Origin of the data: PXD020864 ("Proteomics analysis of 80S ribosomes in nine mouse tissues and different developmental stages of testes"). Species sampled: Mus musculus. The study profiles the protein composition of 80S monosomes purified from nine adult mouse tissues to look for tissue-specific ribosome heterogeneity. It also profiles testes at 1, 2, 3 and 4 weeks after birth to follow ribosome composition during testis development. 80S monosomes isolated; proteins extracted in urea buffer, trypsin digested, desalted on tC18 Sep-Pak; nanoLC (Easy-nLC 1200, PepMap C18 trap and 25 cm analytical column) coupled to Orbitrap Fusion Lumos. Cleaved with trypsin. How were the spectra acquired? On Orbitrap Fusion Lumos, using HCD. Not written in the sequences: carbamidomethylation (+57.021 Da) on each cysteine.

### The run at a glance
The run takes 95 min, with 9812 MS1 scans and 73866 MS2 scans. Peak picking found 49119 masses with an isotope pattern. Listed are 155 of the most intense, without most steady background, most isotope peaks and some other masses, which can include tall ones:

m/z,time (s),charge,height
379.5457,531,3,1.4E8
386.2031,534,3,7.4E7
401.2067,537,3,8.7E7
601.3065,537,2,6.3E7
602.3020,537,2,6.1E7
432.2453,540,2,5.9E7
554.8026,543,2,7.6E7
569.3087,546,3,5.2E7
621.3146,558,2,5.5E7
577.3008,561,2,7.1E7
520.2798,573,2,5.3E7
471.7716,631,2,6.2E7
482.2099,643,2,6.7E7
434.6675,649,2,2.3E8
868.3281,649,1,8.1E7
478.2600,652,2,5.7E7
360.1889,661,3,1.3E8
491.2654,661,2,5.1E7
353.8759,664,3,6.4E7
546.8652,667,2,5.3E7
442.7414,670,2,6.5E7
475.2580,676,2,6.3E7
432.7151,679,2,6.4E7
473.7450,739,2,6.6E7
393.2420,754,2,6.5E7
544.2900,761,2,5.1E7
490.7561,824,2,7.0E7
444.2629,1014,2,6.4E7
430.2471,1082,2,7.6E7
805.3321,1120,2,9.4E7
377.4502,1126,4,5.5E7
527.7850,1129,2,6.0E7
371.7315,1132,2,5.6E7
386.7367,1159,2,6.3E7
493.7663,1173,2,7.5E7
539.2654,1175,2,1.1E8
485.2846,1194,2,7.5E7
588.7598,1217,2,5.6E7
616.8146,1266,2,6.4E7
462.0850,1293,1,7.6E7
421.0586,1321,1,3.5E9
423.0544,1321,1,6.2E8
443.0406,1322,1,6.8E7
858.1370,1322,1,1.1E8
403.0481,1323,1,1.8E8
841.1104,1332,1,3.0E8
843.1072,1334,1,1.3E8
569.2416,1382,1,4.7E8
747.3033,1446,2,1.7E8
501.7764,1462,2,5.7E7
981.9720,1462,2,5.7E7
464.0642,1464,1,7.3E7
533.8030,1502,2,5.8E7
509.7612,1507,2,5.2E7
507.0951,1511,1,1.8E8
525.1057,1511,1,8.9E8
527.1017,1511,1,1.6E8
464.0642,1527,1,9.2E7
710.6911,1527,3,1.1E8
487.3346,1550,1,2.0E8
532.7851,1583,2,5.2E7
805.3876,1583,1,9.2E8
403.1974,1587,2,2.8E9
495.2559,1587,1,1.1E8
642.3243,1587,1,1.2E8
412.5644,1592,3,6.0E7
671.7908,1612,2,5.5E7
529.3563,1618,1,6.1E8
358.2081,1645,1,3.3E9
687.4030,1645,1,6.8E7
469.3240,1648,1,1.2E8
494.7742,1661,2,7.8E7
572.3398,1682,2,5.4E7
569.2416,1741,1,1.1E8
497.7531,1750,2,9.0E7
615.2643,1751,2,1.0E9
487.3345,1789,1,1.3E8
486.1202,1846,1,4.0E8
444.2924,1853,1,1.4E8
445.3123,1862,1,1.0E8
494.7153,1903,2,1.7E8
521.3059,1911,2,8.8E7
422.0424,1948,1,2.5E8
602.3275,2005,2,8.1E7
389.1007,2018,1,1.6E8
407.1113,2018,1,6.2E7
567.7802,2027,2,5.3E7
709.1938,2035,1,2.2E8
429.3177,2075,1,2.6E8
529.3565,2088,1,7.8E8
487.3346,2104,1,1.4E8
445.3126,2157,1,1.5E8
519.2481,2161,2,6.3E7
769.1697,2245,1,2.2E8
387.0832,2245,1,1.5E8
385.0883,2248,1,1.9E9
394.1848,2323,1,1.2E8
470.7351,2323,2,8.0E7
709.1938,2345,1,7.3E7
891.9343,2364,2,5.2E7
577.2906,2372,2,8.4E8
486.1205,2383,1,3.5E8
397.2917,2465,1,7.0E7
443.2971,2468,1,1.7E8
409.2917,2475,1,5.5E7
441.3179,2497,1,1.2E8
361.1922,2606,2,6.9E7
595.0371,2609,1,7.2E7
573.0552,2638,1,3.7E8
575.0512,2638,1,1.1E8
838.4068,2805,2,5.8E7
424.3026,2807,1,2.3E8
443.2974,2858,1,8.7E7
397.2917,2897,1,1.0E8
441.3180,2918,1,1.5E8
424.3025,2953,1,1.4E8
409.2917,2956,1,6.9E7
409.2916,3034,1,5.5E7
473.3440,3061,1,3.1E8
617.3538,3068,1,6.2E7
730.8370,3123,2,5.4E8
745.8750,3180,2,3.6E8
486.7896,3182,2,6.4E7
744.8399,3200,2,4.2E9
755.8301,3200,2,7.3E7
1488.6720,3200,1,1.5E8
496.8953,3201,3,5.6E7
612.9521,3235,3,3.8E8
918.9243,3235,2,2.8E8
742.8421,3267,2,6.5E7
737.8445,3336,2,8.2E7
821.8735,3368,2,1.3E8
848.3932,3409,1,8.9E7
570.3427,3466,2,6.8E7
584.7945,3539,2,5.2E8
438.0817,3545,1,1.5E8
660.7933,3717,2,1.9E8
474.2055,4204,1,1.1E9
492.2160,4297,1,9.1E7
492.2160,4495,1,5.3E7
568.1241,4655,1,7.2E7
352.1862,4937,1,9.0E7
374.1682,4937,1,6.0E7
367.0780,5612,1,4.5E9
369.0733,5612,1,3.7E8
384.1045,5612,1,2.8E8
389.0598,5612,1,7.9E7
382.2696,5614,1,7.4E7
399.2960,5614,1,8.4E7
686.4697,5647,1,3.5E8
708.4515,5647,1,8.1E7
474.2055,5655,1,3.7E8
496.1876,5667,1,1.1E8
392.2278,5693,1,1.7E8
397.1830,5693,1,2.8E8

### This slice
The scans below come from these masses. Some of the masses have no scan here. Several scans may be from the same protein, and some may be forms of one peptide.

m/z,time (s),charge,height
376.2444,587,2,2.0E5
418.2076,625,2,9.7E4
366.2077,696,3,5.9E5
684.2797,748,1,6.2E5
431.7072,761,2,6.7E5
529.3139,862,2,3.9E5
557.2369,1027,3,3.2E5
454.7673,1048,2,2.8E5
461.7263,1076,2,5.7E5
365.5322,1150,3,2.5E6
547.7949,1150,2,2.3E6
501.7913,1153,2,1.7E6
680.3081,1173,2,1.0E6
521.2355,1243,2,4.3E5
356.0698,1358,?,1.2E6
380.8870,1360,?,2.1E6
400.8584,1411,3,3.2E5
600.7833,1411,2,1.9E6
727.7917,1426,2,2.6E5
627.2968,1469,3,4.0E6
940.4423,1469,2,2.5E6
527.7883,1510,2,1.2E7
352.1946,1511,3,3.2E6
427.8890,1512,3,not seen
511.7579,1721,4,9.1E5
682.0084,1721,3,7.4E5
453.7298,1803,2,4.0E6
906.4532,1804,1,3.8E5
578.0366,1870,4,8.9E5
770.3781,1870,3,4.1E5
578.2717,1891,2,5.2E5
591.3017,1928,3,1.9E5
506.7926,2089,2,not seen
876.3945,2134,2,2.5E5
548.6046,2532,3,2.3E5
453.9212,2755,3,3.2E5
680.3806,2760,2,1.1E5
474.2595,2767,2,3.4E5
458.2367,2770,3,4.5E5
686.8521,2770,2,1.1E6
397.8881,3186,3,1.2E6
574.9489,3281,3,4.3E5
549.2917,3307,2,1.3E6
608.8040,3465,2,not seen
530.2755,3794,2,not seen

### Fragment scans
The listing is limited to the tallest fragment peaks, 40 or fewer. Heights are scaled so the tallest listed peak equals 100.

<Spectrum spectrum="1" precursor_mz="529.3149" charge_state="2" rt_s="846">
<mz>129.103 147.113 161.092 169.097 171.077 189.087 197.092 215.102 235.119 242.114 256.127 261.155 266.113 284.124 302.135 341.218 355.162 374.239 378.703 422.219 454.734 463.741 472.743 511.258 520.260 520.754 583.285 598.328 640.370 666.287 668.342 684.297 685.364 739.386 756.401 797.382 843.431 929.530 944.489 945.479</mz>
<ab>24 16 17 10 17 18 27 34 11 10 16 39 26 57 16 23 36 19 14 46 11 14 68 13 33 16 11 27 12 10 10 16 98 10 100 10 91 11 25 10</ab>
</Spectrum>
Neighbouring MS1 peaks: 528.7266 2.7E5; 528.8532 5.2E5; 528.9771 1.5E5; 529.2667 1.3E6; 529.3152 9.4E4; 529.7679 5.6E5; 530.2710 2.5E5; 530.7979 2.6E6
Assignments: 129.103 y1-H2O, 147.113 y1, 341.218 y3, 929.530 y9
Candidate: KSSSLTLPPK, high, 90%

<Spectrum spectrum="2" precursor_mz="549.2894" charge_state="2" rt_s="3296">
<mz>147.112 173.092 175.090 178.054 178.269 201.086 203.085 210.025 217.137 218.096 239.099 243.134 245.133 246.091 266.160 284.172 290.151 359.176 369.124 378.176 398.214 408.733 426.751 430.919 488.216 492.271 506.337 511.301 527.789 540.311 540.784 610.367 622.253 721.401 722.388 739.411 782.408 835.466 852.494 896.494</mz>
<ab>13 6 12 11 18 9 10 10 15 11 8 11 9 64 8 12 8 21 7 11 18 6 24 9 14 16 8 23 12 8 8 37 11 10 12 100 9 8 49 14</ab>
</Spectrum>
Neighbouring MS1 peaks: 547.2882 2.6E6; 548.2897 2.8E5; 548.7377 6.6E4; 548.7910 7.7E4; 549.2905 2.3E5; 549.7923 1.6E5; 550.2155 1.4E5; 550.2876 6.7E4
Assignments: 147.112 y1, 217.137 internal MI-CO, 218.096 a2, 243.134 internal IE, 245.133 internal MI, 246.091 b2, 266.160 y2-H2O, 284.172 y2, 359.176 b3, 398.214 y3, 426.751 y7²⁺, 488.216 b4, 492.271 y8²⁺, 511.301 y4, 540.784 prec-NH3²⁺, 610.367 y5, 721.401 y6-H2O, 722.388 y6-NH3, 739.411 y6, 835.466 y7-NH3, 852.494 y7
Candidate: [Carbamyl]-AMIEVINHK, high, 90%

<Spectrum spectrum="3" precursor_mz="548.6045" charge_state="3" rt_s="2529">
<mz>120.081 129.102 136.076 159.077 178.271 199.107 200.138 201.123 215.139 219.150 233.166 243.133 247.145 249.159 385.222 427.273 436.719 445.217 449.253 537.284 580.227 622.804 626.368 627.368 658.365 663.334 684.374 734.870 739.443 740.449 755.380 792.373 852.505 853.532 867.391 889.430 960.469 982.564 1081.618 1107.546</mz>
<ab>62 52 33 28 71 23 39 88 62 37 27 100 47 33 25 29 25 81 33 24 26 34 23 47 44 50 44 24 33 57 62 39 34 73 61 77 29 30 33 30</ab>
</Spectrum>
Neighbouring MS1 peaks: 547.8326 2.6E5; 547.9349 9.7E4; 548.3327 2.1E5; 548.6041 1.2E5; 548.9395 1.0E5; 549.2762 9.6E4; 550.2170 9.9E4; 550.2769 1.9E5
Assignments: 120.081 immonium F, 129.102 y1-H2O, 159.077 b2, 445.217 y8²⁺, 537.284 b5, 622.804 y11²⁺, 663.334 y6, 734.870 y13-NH3²⁺, 755.380 b7, 792.373 y7, 889.430 y8, 960.469 y9, 1107.546 y10
Candidate: ASQLHFAPEDSLNSK, very high, 99%

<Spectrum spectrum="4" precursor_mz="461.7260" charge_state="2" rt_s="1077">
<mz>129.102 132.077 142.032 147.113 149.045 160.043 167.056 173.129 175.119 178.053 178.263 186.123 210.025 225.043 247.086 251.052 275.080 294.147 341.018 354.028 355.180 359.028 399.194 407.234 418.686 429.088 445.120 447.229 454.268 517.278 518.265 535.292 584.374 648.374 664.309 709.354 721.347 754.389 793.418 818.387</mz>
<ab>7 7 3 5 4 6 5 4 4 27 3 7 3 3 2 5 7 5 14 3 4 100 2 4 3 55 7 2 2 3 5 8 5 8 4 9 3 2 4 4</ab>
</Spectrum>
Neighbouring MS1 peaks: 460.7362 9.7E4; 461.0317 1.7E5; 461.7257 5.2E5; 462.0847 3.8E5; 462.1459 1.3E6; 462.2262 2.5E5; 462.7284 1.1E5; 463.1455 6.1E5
Assignments: 129.102 y1-H2O, 147.113 y1, 247.086 a2, 275.080 b2, 294.147 y2, 407.234 y3, 517.278 y4-H2O, 518.265 y4-NH3, 535.292 y4, 584.374 y5-CH4SO, 648.374 y5
Candidate: NCIQLM[Oxidation]K, high, 90%

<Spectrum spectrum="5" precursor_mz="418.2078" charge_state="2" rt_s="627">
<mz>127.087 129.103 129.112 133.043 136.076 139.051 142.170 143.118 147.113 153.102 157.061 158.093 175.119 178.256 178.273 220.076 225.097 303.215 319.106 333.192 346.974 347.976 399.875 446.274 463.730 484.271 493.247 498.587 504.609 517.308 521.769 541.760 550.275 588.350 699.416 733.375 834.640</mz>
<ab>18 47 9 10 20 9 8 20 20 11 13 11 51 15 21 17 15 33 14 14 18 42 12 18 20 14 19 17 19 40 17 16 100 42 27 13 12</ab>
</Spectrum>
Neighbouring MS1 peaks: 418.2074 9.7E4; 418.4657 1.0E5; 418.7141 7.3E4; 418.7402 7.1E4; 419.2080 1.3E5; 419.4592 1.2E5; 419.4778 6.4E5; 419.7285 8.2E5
Assignments: 133.043 a1, 158.093 y1-NH3, 175.119 y1, 220.076 a2, 319.106 b3, 333.192 y3, 446.274 y4, 517.308 y5, 588.350 y6
Candidate: CSAALASR, very high, 99%

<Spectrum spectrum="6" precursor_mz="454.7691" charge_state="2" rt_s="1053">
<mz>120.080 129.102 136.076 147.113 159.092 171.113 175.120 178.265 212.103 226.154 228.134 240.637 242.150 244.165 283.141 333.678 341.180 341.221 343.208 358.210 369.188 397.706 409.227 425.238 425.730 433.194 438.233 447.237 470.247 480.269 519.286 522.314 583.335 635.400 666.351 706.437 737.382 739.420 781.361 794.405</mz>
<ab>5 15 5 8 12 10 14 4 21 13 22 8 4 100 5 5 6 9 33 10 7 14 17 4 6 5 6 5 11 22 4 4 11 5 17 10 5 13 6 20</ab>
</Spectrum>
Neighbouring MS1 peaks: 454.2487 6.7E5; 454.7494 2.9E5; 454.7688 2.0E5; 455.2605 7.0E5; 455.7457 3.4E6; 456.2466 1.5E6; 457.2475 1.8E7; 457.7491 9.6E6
Assignments: 175.120 y1, 409.227 y3, 522.314 y4, 635.400 y5, 706.437 y6
Candidate: TTALIPHR, high, 90%

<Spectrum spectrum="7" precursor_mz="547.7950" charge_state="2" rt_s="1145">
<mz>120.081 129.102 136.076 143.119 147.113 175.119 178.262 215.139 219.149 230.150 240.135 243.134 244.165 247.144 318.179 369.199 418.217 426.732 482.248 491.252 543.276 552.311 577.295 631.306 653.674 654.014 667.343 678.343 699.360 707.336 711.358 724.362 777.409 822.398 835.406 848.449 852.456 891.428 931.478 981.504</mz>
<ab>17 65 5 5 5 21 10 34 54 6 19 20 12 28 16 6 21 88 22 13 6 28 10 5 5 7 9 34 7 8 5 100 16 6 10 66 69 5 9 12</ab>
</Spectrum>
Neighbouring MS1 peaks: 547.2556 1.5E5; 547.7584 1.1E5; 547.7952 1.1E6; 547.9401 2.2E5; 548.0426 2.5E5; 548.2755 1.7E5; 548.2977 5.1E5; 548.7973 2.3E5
Assignments: 136.076 immonium Y, 175.119 y1, 215.139 a2, 243.134 b2, 418.217 y7-NH3²⁺, 426.732 y7²⁺, 482.248 y8-H2O²⁺, 491.252 y8²⁺, 543.276 b5, 552.311 y4, 667.343 y5, 707.336 y6-NH3, 724.362 y6, 852.456 y7, 981.504 y8
Candidate: LEKGDYTIR, very high, 99%

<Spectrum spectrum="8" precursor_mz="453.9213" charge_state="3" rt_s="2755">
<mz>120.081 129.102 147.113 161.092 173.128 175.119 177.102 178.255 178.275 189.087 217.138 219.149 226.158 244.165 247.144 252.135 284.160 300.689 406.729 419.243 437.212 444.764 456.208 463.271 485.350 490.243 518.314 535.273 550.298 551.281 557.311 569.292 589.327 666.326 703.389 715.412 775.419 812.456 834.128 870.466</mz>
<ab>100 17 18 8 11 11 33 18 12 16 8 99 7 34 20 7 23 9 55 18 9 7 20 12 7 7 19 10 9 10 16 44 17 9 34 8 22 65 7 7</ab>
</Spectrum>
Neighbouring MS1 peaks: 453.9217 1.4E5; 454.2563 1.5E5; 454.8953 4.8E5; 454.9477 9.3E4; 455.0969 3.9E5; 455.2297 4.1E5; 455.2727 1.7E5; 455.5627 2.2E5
Assignments: 120.081 immonium F, 129.102 y1-H2O, 147.113 y1, 161.092 internal TS-CO, 189.087 internal TS, 219.149 a2, 244.165 y2, 247.144 b2, 300.689 y5²⁺, 406.729 y7²⁺, 456.208 internal PDDK, 463.271 y8²⁺, 557.311 y10²⁺, 569.292 internal PDDKI, 812.456 y7
Candidate: FVTSLPDDKIPK, very high, 99%

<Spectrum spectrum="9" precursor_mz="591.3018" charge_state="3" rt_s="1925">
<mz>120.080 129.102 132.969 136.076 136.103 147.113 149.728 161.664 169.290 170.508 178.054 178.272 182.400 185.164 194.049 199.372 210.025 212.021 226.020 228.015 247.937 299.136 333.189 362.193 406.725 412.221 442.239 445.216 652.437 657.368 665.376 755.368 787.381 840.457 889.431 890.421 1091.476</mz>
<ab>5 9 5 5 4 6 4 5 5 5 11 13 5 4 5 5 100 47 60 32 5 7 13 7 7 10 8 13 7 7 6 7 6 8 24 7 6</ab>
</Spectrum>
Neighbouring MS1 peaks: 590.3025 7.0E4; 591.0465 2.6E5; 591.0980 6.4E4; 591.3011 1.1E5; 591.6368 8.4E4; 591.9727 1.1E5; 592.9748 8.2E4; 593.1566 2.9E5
Relative to scan 3, this peptide measures about 128.09 Da heavier. Shared peaks include scan 3's y8 and y8²⁺. Shifted by that mass: scan 3's b5 to 665.376 (b6 here).
Assignments: 120.080 immonium F, 129.102 y1-H2O, 147.113 y1, 333.189 b6²⁺, 406.725 b7²⁺, 442.239 b8²⁺, 445.216 y8²⁺, 665.376 b6, 889.431 y8
Candidate: KASQLHFAPEDSLNSK, high, 90%

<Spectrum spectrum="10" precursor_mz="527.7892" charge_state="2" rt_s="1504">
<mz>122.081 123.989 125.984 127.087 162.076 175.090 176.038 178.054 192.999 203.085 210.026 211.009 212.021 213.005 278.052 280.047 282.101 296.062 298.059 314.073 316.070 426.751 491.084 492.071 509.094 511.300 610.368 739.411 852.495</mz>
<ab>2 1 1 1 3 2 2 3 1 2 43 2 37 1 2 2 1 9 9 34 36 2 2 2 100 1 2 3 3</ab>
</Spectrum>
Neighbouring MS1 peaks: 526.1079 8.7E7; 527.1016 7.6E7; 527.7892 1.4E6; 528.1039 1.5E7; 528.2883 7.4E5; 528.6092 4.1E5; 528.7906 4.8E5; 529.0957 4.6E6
Against scan 2, the neutral mass is about 43.00 Da lighter. Shared peaks include that scan's y4, y5, y6, y7 and y7²⁺. Shifted by that mass: scan 2's b2 to 203.085.
Assignments: 175.090 a2, 203.085 b2, 426.751 y7²⁺, 511.300 y4, 610.368 y5, 739.411 y6, 852.495 y7
Candidate: AMIEVINHK, high, 90%

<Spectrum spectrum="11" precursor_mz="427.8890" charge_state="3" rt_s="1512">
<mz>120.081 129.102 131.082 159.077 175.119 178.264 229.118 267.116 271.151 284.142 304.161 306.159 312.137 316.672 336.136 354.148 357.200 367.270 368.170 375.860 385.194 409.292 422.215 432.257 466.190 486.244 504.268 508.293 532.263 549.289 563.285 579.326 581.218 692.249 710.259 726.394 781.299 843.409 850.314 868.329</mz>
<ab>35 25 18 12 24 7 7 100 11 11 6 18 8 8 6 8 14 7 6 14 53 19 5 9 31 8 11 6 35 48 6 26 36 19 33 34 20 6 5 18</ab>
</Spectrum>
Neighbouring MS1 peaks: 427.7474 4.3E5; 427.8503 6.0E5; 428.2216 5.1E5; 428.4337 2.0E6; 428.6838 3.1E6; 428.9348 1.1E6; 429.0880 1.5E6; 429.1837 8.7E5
Assignments: 129.102 a1, 175.119 y1, 304.161 y2, 316.672 y5²⁺, 375.860 y9³⁺, 422.215 b3, 432.257 y3, 486.244 y8-NH3²⁺, 563.285 y9²⁺
Candidate: [Carbamyl]-LHQLDAEKER, low, 40%

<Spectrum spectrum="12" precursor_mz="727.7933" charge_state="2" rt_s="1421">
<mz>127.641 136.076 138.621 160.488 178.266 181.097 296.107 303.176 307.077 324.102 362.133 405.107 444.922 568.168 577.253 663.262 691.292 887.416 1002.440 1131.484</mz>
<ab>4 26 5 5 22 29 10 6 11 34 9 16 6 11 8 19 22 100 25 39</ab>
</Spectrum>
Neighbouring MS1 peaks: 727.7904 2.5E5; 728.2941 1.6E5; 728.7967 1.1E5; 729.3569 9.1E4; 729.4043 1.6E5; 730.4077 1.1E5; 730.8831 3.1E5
Assignments: 136.076 immonium Y, 296.107 a2, 303.176 y2, 324.102 b2, 405.107 internal CED, 568.168 b4, 577.253 y4, 691.292 y5, 887.416 y7, 1002.440 y8, 1131.484 y9
Candidate: YCEDPVNCNQR, very high, 99%

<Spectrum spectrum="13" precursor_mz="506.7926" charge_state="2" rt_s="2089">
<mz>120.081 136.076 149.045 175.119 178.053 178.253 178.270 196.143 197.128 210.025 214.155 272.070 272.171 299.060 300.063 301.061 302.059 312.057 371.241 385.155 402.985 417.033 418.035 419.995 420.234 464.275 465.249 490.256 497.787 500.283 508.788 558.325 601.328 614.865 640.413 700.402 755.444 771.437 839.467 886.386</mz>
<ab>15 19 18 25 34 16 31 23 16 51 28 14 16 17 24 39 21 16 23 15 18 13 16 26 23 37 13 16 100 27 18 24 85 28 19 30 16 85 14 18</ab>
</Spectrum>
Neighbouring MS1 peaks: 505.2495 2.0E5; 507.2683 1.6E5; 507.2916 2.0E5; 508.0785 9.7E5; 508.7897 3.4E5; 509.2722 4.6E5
Assignments: 175.119 y1, 214.155 a2, 272.171 y2, 371.241 y3, 497.787 prec-H2O²⁺, 500.283 y4, 601.328 y5, 700.402 y6, 771.437 y7
Candidate: QLAVTEVPR, very high, 99%

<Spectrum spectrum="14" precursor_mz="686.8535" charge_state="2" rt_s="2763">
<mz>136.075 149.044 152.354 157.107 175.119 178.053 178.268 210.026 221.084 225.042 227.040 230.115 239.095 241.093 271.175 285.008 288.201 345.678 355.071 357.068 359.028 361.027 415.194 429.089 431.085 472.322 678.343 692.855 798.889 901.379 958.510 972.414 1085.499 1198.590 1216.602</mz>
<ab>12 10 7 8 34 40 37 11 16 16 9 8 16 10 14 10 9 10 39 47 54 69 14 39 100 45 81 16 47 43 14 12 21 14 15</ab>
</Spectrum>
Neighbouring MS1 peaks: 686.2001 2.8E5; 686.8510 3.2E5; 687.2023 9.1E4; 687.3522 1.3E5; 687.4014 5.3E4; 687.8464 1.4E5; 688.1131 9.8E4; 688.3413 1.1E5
Assignments: 157.107 y1-H2O, 175.119 y1, 271.175 y2-NH3, 288.201 y2, 415.194 b3, 472.322 y4, 678.343 prec-NH3²⁺, 901.379 b7, 958.510 y8, 972.414 b8, 1085.499 b9, 1198.590 b10, 1216.602 y10
Candidate: REEWANDALLR, very high, 99%

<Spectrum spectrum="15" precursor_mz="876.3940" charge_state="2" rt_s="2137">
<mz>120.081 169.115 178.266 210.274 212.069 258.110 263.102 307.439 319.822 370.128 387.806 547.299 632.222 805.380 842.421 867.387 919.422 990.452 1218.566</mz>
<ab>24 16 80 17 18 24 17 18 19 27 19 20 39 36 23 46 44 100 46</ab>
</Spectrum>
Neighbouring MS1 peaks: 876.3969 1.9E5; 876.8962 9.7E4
Assignments: 120.081 immonium F, 258.110 b2, 263.102 internal FD, 370.128 b3-NH3, 632.222 b5-NH3, 805.380 y8, 867.387 prec-H2O²⁺, 919.422 y9, 990.452 y10, 1218.566 y12
Candidate: QEEFDIANNGSSQANK, high, 90%

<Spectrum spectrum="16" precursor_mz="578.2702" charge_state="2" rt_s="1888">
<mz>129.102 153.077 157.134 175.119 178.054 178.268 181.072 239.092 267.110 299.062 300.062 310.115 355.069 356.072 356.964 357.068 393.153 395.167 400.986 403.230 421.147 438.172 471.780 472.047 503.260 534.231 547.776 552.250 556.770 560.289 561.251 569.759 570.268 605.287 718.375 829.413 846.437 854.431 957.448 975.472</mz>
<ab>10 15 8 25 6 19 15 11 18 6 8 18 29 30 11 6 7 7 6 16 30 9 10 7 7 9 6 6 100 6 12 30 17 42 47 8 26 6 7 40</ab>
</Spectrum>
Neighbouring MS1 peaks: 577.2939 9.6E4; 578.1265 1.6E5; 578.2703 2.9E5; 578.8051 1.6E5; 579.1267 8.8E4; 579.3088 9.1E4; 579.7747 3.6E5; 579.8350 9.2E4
Assignments: 153.077 a1, 175.119 y1, 181.072 b1, 310.115 b2, 403.230 y3, 421.147 b3-NH3, 438.172 b3, 534.231 b4-NH3, 569.759 prec-NH3²⁺, 605.287 y5, 718.375 y6, 829.413 y7-NH3, 846.437 y7, 975.472 y8
Candidate: [Carbamyl]-HEQISDLDR, high, 90%

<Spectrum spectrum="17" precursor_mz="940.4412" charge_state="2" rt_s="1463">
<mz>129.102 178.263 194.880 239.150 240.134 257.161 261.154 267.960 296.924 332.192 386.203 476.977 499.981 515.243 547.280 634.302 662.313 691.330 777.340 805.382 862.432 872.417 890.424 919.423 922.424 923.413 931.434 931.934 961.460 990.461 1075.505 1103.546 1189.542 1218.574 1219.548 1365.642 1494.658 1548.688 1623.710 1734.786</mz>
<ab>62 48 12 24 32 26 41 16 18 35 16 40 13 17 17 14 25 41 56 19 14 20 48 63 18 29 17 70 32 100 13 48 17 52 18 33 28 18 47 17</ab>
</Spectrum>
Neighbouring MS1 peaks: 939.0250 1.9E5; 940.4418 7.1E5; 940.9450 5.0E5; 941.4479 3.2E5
Against scan 15, the neutral mass is about 128.09 Da heavier. Recurring here: that scan's y8, y9, y10 and y12. Shifted by that mass: scan 15's b2 to 386.203 (b3 here).
Assignments: 129.102 y1-H2O, 239.150 b2-H2O, 240.134 b2-NH3, 257.161 b2, 261.154 y2, 332.192 y3, 386.203 b3, 515.243 b4, 547.280 y5, 662.313 b5, 691.330 y7, 777.340 b6, 805.382 y8, 862.432 a7, 872.417 b7-H2O, 890.424 b7, 919.423 y9, 931.434 prec-H2O²⁺, 931.934 prec-NH3²⁺, 961.460 b8, 990.461 y10, 1075.505 b9, 1103.546 y11, 1189.542 b10, 1218.574 y12, 1365.642 y13, 1494.658 y14, 1548.688 b14, 1623.710 y15
Candidate: KQEEFDIANNGSSQANK, very high, 99%

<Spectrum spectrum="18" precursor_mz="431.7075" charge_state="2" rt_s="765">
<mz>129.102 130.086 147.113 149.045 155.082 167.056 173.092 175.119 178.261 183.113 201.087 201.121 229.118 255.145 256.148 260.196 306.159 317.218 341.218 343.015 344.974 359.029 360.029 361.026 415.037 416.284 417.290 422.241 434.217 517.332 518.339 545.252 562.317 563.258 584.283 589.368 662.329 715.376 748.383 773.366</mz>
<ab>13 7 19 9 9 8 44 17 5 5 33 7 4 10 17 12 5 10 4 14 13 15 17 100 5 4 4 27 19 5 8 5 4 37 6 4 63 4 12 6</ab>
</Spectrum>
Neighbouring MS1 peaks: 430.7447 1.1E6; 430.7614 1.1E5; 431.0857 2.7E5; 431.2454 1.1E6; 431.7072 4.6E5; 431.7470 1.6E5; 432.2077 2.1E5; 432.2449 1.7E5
Assignments: 173.092 a2, 175.119 y1, 201.087 b2, 306.159 y2, 434.217 y3, 545.252 y4-H2O, 563.258 y4, 662.329 y5, 773.366 y6-H2O
Candidate: AEVEQMR, very high, 99%

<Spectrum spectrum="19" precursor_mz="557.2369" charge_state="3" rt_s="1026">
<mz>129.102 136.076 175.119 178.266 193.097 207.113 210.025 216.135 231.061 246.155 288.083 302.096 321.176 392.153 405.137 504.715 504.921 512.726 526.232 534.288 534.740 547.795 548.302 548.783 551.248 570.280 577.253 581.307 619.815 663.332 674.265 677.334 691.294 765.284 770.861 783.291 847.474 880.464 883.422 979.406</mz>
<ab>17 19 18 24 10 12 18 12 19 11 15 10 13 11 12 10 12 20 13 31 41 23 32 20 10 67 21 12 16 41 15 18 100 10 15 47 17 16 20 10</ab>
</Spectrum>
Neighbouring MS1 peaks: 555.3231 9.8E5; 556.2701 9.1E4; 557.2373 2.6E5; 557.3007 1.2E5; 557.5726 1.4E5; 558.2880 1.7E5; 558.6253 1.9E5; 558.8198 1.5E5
Against scan 12, this peptide measures about 215.12 Da heavier. Shared peaks include scan 12's y4 and y5. Moved by the same mass: that scan's b4 to 783.291 (b6 here).
Assignments: 136.076 immonium Y, 175.119 y1, 216.135 b2, 392.153 b6²⁺, 577.253 y4, 674.265 y5-NH3, 691.294 y5, 765.284 b6-H2O, 783.291 b6, 979.406 b8
Candidate: SKYCEDPVNCNQR, high, 90%

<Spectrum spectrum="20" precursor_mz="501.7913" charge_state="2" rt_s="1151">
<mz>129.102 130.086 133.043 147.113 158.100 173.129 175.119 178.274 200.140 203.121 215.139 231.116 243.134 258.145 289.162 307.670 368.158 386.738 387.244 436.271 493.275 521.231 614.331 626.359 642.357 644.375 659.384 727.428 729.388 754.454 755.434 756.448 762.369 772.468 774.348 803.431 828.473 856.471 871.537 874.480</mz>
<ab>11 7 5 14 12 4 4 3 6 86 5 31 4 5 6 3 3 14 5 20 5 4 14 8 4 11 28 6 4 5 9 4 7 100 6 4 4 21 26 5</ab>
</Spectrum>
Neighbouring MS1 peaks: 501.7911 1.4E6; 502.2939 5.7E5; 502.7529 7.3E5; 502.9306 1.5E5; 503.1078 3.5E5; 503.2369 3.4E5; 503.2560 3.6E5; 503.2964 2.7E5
Assignments: 129.102 y1-H2O, 130.086 y1-NH3, 147.113 y1, 203.121 a2, 215.139 internal LE-CO, 231.116 b2, 243.134 internal LE, 258.145 y2-H2O, 386.738 y6²⁺, 436.271 y7²⁺, 493.275 prec-NH3²⁺, 642.357 y5-NH3, 659.384 y5, 727.428 b6, 754.454 y6-H2O, 755.434 y6-NH3, 772.468 y6, 828.473 a7, 856.471 b7, 871.537 y7
Candidate: MVINRLEK, very high, 99%

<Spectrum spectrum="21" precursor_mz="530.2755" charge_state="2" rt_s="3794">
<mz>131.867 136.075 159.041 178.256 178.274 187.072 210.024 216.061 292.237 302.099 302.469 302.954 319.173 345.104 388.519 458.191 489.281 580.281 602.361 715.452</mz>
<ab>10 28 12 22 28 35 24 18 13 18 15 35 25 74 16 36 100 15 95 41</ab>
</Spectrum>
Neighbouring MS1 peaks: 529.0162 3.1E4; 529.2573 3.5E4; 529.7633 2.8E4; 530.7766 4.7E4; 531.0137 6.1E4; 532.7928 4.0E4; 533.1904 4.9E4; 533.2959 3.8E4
Assignments: 159.041 b1, 187.072 internal GE, 216.061 b2, 319.173 y3, 345.104 b3, 458.191 b4, 489.281 y5, 602.361 y6, 715.452 y7
Candidate: [Carbamyl]-DGEIIGLSGR, high, 90%

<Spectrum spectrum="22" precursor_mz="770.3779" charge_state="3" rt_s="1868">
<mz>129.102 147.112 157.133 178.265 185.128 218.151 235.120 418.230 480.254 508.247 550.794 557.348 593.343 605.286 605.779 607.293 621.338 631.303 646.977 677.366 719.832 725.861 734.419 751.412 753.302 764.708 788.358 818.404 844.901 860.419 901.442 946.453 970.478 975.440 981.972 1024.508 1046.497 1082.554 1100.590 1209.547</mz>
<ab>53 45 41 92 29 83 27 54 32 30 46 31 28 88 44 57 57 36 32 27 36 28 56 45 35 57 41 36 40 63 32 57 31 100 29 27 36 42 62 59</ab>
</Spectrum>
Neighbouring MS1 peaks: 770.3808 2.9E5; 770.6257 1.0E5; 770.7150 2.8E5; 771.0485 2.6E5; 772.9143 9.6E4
Assignments: 129.102 y1-H2O, 147.112 y1, 157.133 a2, 185.128 b2, 218.151 y2, 235.120 internal PH, 418.230 y4, 480.254 a5, 508.247 b5, 550.794 b10²⁺, 593.343 a6, 605.286 y13²⁺, 621.338 b6, 719.832 y15²⁺, 734.419 b7, 764.708 prec-NH3³⁺, 788.358 y16²⁺, 844.901 y17²⁺, 860.419 y10, 901.442 y18²⁺, 946.453 b19²⁺, 975.440 y11, 981.972 b20²⁺, 1046.497 b21²⁺, 1100.590 b10, 1209.547 y13
Candidate: ALADHLLHTQPHDGAAAGDAEAK, very high, 99%

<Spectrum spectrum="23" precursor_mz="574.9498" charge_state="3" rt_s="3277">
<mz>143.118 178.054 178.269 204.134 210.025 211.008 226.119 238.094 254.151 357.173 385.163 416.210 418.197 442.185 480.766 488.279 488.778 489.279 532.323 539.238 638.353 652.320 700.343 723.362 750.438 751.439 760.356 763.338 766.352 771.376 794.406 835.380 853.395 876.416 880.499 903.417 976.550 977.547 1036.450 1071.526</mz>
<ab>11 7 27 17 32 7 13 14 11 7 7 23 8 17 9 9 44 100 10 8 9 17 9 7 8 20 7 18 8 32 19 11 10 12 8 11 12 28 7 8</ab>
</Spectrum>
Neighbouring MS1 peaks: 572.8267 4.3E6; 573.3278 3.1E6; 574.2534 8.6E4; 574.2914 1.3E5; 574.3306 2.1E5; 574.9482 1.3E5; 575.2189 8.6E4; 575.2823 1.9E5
Assignments: 204.134 y2, 238.094 b2, 357.173 a3, 385.163 b3, 416.210 y4, 418.197 b8-H2O²⁺, 442.185 b4, 539.238 b5, 652.320 b6, 700.343 y6, 760.356 b14²⁺, 766.352 b7, 771.376 y7, 835.380 b8-H2O, 853.395 b8, 1071.526 y10
Candidate: [Carbamyl]-GHFGPINSVAFHPDGK, high, 85%

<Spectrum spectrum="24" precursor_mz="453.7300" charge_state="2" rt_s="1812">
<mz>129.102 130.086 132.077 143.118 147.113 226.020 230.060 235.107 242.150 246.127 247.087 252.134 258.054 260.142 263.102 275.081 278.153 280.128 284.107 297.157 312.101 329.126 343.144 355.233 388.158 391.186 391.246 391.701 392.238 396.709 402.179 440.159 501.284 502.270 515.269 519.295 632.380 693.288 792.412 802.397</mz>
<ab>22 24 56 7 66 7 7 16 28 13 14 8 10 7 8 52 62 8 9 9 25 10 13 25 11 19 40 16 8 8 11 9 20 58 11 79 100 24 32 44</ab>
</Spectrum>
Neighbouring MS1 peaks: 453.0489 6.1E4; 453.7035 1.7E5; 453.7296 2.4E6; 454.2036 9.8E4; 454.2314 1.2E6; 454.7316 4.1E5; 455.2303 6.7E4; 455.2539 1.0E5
Compared with scan 4, the neutral mass is about 15.99 Da lighter. Recurring here: scan 4's b2 and y1. Shifted by that mass: scan 4's y2 to 278.153, y4 to 519.295, y5 to 632.380.
Assignments: 129.102 y1-H2O, 130.086 y1-NH3, 147.113 y1, 242.150 internal IQ, 247.087 a2, 258.054 b2-NH3, 260.142 y2-H2O, 275.081 b2, 278.153 y2, 355.233 internal IQL, 396.709 y6²⁺, 402.179 internal CIQ, 501.284 y4-H2O, 502.270 y4-NH3, 515.269 internal CIQL, 519.295 y4, 632.380 y5, 792.412 y6
Candidate: NCIQLMK, very high, 99%

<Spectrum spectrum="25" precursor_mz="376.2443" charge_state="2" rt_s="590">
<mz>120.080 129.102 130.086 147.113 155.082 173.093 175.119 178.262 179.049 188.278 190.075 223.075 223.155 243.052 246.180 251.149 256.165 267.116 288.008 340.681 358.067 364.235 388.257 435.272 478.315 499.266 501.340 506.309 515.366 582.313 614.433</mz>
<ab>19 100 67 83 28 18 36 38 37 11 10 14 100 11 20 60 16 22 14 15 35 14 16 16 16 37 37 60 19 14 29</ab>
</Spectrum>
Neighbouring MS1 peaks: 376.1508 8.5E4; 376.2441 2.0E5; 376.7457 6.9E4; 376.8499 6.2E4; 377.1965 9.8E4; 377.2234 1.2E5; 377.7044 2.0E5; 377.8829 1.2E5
Assignments: 129.102 y1-H2O, 130.086 y1-NH3, 147.113 y1, 223.155 a2, 246.180 y2, 251.149 b2, 256.165 internal IAA, 364.235 b3, 388.257 y4, 435.272 b4, 478.315 a5, 501.340 y5, 506.309 b5
Candidate: HIIAAVK, very high, 99%

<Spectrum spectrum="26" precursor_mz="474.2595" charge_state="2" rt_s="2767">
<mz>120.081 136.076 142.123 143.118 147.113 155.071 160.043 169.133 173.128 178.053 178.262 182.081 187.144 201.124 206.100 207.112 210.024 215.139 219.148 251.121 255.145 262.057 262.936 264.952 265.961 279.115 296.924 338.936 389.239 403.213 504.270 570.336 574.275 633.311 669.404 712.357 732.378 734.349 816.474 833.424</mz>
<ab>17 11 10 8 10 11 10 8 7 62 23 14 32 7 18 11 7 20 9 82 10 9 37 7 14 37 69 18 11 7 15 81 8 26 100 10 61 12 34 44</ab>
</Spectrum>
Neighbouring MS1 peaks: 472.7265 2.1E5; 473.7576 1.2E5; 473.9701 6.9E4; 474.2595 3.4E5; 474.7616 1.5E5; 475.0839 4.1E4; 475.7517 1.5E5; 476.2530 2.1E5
Assignments: 120.081 immonium F, 251.121 a2, 255.145 y2-NH3, 279.115 b2, 570.336 y5, 669.404 y6, 816.474 y7
Candidate: MFVGQIPR, high, 90%

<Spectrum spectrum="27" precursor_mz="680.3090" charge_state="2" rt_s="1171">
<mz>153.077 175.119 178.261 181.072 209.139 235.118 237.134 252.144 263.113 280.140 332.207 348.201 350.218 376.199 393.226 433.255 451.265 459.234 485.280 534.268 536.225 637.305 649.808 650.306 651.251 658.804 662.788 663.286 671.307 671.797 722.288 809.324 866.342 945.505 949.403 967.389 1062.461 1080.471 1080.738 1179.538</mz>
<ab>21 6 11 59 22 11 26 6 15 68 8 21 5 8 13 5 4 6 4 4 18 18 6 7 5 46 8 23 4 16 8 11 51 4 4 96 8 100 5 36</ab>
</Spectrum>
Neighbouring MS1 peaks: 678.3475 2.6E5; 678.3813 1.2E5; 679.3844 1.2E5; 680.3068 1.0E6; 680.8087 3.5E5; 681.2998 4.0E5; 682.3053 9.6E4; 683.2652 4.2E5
Assignments: 153.077 a1, 175.119 y1, 181.072 b1, 252.144 a2, 280.140 b2, 393.226 b3, 536.225 y4, 651.251 y5, 671.307 prec-H2O²⁺, 671.797 prec-NH3²⁺, 722.288 y6, 809.324 y7, 866.342 y8, 967.389 y9, 1062.461 y10-H2O, 1080.471 y10, 1179.538 y11
Candidate: [Carbamyl]-HVLTGSADNSCR, high, 85%

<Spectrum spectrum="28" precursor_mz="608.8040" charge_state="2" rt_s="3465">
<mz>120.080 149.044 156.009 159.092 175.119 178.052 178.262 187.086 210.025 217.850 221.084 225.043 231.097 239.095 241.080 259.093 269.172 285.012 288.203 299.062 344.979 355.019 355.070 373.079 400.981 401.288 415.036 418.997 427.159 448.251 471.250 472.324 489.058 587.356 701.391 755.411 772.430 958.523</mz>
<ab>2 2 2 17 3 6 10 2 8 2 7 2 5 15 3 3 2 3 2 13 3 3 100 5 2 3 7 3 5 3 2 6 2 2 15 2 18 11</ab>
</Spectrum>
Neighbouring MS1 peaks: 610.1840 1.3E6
Compared with scan 14, the neutral mass is about 156.10 Da lighter. Recurring here: that scan's y1, y2, y4 and y8. Shifted by that mass: that scan's b3 to 259.093 (b2 here).
Assignments: 159.092 immonium W, 175.119 y1, 231.097 a2, 241.080 b2-H2O, 259.093 b2, 288.203 y2, 401.288 y3, 427.159 b3-H2O, 471.250 y8-NH3²⁺, 472.324 y4, 587.356 y5, 701.391 y6, 755.411 y7-NH3, 772.430 y7, 958.523 y8
Candidate: EEWANDALLR, high, 90%

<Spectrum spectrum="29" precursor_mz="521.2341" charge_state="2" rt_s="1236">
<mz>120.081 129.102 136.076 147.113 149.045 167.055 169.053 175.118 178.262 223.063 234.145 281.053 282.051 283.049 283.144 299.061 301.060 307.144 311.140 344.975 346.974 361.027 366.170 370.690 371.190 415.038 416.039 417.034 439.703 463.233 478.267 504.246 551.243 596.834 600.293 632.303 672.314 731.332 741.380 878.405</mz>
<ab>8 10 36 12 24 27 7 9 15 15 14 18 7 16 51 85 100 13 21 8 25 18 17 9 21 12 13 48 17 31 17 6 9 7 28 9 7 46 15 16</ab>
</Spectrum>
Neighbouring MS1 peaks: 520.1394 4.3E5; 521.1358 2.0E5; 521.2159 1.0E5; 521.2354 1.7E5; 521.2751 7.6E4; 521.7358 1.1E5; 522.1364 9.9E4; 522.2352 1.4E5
Assignments: 120.081 immonium F, 129.102 y1-H2O, 136.076 immonium Y, 147.113 y1, 283.144 a2, 307.144 y2, 311.140 b2, 366.170 y6²⁺, 439.703 y7²⁺, 463.233 y4, 600.293 y5, 731.332 y6, 878.405 y7
Candidate: YFMHGVCK, very high, 99%

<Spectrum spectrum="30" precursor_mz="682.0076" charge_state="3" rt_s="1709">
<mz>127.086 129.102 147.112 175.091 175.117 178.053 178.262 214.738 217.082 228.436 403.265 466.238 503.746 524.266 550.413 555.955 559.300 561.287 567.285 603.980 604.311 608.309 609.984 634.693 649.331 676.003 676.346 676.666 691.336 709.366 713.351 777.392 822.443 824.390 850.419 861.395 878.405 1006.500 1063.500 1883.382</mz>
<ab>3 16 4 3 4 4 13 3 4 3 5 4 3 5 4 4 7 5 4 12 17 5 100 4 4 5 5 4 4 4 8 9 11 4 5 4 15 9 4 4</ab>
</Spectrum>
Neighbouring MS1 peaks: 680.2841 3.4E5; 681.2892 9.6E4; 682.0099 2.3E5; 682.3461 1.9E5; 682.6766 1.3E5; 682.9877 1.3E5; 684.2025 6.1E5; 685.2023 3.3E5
Assignments: 129.102 y1-H2O, 147.112 y1, 217.082 b2, 403.265 y3, 503.746 y8²⁺, 567.285 b5, 609.984 y16³⁺, 649.331 y5, 676.003 prec-H2O³⁺, 824.390 b8, 878.405 y7, 1006.500 y8
Candidate: TDPRPDAATIKNDMDKQK, high, 90%

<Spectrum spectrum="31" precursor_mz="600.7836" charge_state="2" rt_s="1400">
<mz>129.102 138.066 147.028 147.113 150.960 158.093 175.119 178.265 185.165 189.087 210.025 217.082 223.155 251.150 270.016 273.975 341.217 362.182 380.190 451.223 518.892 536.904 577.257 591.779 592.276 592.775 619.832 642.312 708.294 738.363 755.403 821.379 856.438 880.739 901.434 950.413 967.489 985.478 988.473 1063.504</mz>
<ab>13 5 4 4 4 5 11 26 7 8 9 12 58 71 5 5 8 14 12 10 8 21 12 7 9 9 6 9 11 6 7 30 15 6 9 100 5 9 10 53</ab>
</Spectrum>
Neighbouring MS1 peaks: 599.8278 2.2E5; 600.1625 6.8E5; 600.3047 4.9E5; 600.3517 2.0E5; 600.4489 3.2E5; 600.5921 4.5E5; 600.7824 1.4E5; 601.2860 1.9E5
Assignments: 158.093 y1-NH3, 175.119 y1, 223.155 a2, 251.150 b2, 362.182 b3-H2O, 380.190 b3, 577.257 y4, 591.779 prec-H2O²⁺, 592.276 prec-NH3²⁺, 592.775 prec-NH3²⁺ 13C, 708.294 y5, 738.363 b6, 821.379 y6, 950.413 y7, 1063.504 y8
Candidate: HLELMNQCR, very high, 99%

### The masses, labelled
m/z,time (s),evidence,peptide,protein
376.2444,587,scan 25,HIIAAVK,Tktl2
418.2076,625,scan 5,CSAALASR,Vkorc1l1
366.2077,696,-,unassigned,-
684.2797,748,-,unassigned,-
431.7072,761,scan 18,AEVEQMR,Cep72
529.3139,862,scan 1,KSSSLTLPPK,Tpp2
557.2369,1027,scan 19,SKYCEDPVNCNQR,Mkrn1
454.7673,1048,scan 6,TTALIPHR,Cep72
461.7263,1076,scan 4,NCIQLM[Oxidation]K,Tpp2
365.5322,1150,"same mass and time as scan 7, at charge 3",LEKGDYTIR,Tpp2
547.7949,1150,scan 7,LEKGDYTIR,Tpp2
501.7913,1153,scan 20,MVINRLEK,Cct8
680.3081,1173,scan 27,[Carbamyl]-HVLTGSADNSCR,Eif3i
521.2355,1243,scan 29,YFMHGVCK,Mkrn1 (or a close relative)
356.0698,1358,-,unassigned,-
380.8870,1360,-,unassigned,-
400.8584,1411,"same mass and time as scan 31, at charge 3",HLELMNQCR,Tpp2
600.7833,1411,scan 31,HLELMNQCR,Tpp2
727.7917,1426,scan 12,YCEDPVNCNQR,Mkrn1
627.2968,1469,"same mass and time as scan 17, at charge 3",KQEEFDIANNGSSQANK,Tpp2
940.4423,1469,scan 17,KQEEFDIANNGSSQANK,Tpp2
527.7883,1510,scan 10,AMIEVINHK,Tpp2
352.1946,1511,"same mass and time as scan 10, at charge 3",AMIEVINHK,Tpp2
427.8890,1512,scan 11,[Carbamyl]-LHQLDAEKER (only a guess),"Tpp2, if the peptide is right"
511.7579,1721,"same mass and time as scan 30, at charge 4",TDPRPDAATIKNDMDKQK,Tpp2
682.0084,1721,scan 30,TDPRPDAATIKNDMDKQK,Tpp2
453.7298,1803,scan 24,NCIQLMK,Tpp2
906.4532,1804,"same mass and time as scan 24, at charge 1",NCIQLMK,Tpp2
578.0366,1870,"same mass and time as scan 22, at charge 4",ALADHLLHTQPHDGAAAGDAEAK,Tpp2
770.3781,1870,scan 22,ALADHLLHTQPHDGAAAGDAEAK,Tpp2
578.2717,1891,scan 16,[Carbamyl]-HEQISDLDR,Tpp2
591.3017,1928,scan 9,KASQLHFAPEDSLNSK,Cep72
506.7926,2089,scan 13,QLAVTEVPR,Tktl2
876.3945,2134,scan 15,QEEFDIANNGSSQANK,Tpp2
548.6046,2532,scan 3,ASQLHFAPEDSLNSK,Cep72
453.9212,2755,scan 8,FVTSLPDDKIPK,Tpp2
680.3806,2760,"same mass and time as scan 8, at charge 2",FVTSLPDDKIPK,Tpp2
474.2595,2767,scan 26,MFVGQIPR,Celf2
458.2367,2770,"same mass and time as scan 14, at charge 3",REEWANDALLR,Art3
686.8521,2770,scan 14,REEWANDALLR,Art3
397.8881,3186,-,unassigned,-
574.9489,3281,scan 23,[Carbamyl]-GHFGPINSVAFHPDGK,Eif3i
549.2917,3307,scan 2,[Carbamyl]-AMIEVINHK,Tpp2
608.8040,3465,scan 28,EEWANDALLR,Art3
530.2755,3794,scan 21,[Carbamyl]-DGEIIGLSGR,Tpp2

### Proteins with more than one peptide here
- Scans 1, 2, 4, 7, 8, 10, 15, 16, 17, 21, 22, 24, 30 and 31: 12 peptides of Tripeptidyl-peptidase 2 (Tpp2, Q64514). These scans cover residues 86-95, 152-168, 313-321, 585-593, 881-889, 894-902, 935-944, 950-961, 1113-1130, 1143-1165 and 1230-1236 of its 1262 residues. Scan 11 may belong here too.
- Scans 3, 6, 9 and 18: 4 peptides of Centrosomal protein of 72 kDa (Cep72, Q9D3R3). These scans cover residues 144-159, 614-620 and 629-636 of its 646 residues.
- Scans 12, 19 and 29: 3 peptides of Isoform 2 of E3 ubiquitin-protein ligase makorin-1 (Mkrn1, Q9QXP6-2). These scans cover residues 63-70 and 182-194 of its 196 residues. 1 of the peptides could also come from a close relative.
- Scans 13 and 25: 2 peptides of Transketolase-like protein 2 (Tktl2, Q9D4D4). These scans cover residues 591-599 and 616-622 of its 627 residues.
- Scans 14 and 28: 2 peptides of Ecto-ADP-ribosyltransferase 3 (Art3, Q8R2G4). These scans cover residues 57-67 of its 371 residues.
- Scans 23 and 27: 2 peptides of Eukaryotic translation initiation factor 3 subunit I (Eif3i, Q9QZD9). These scans cover residues 66-77 and 283-298 of its 325 residues.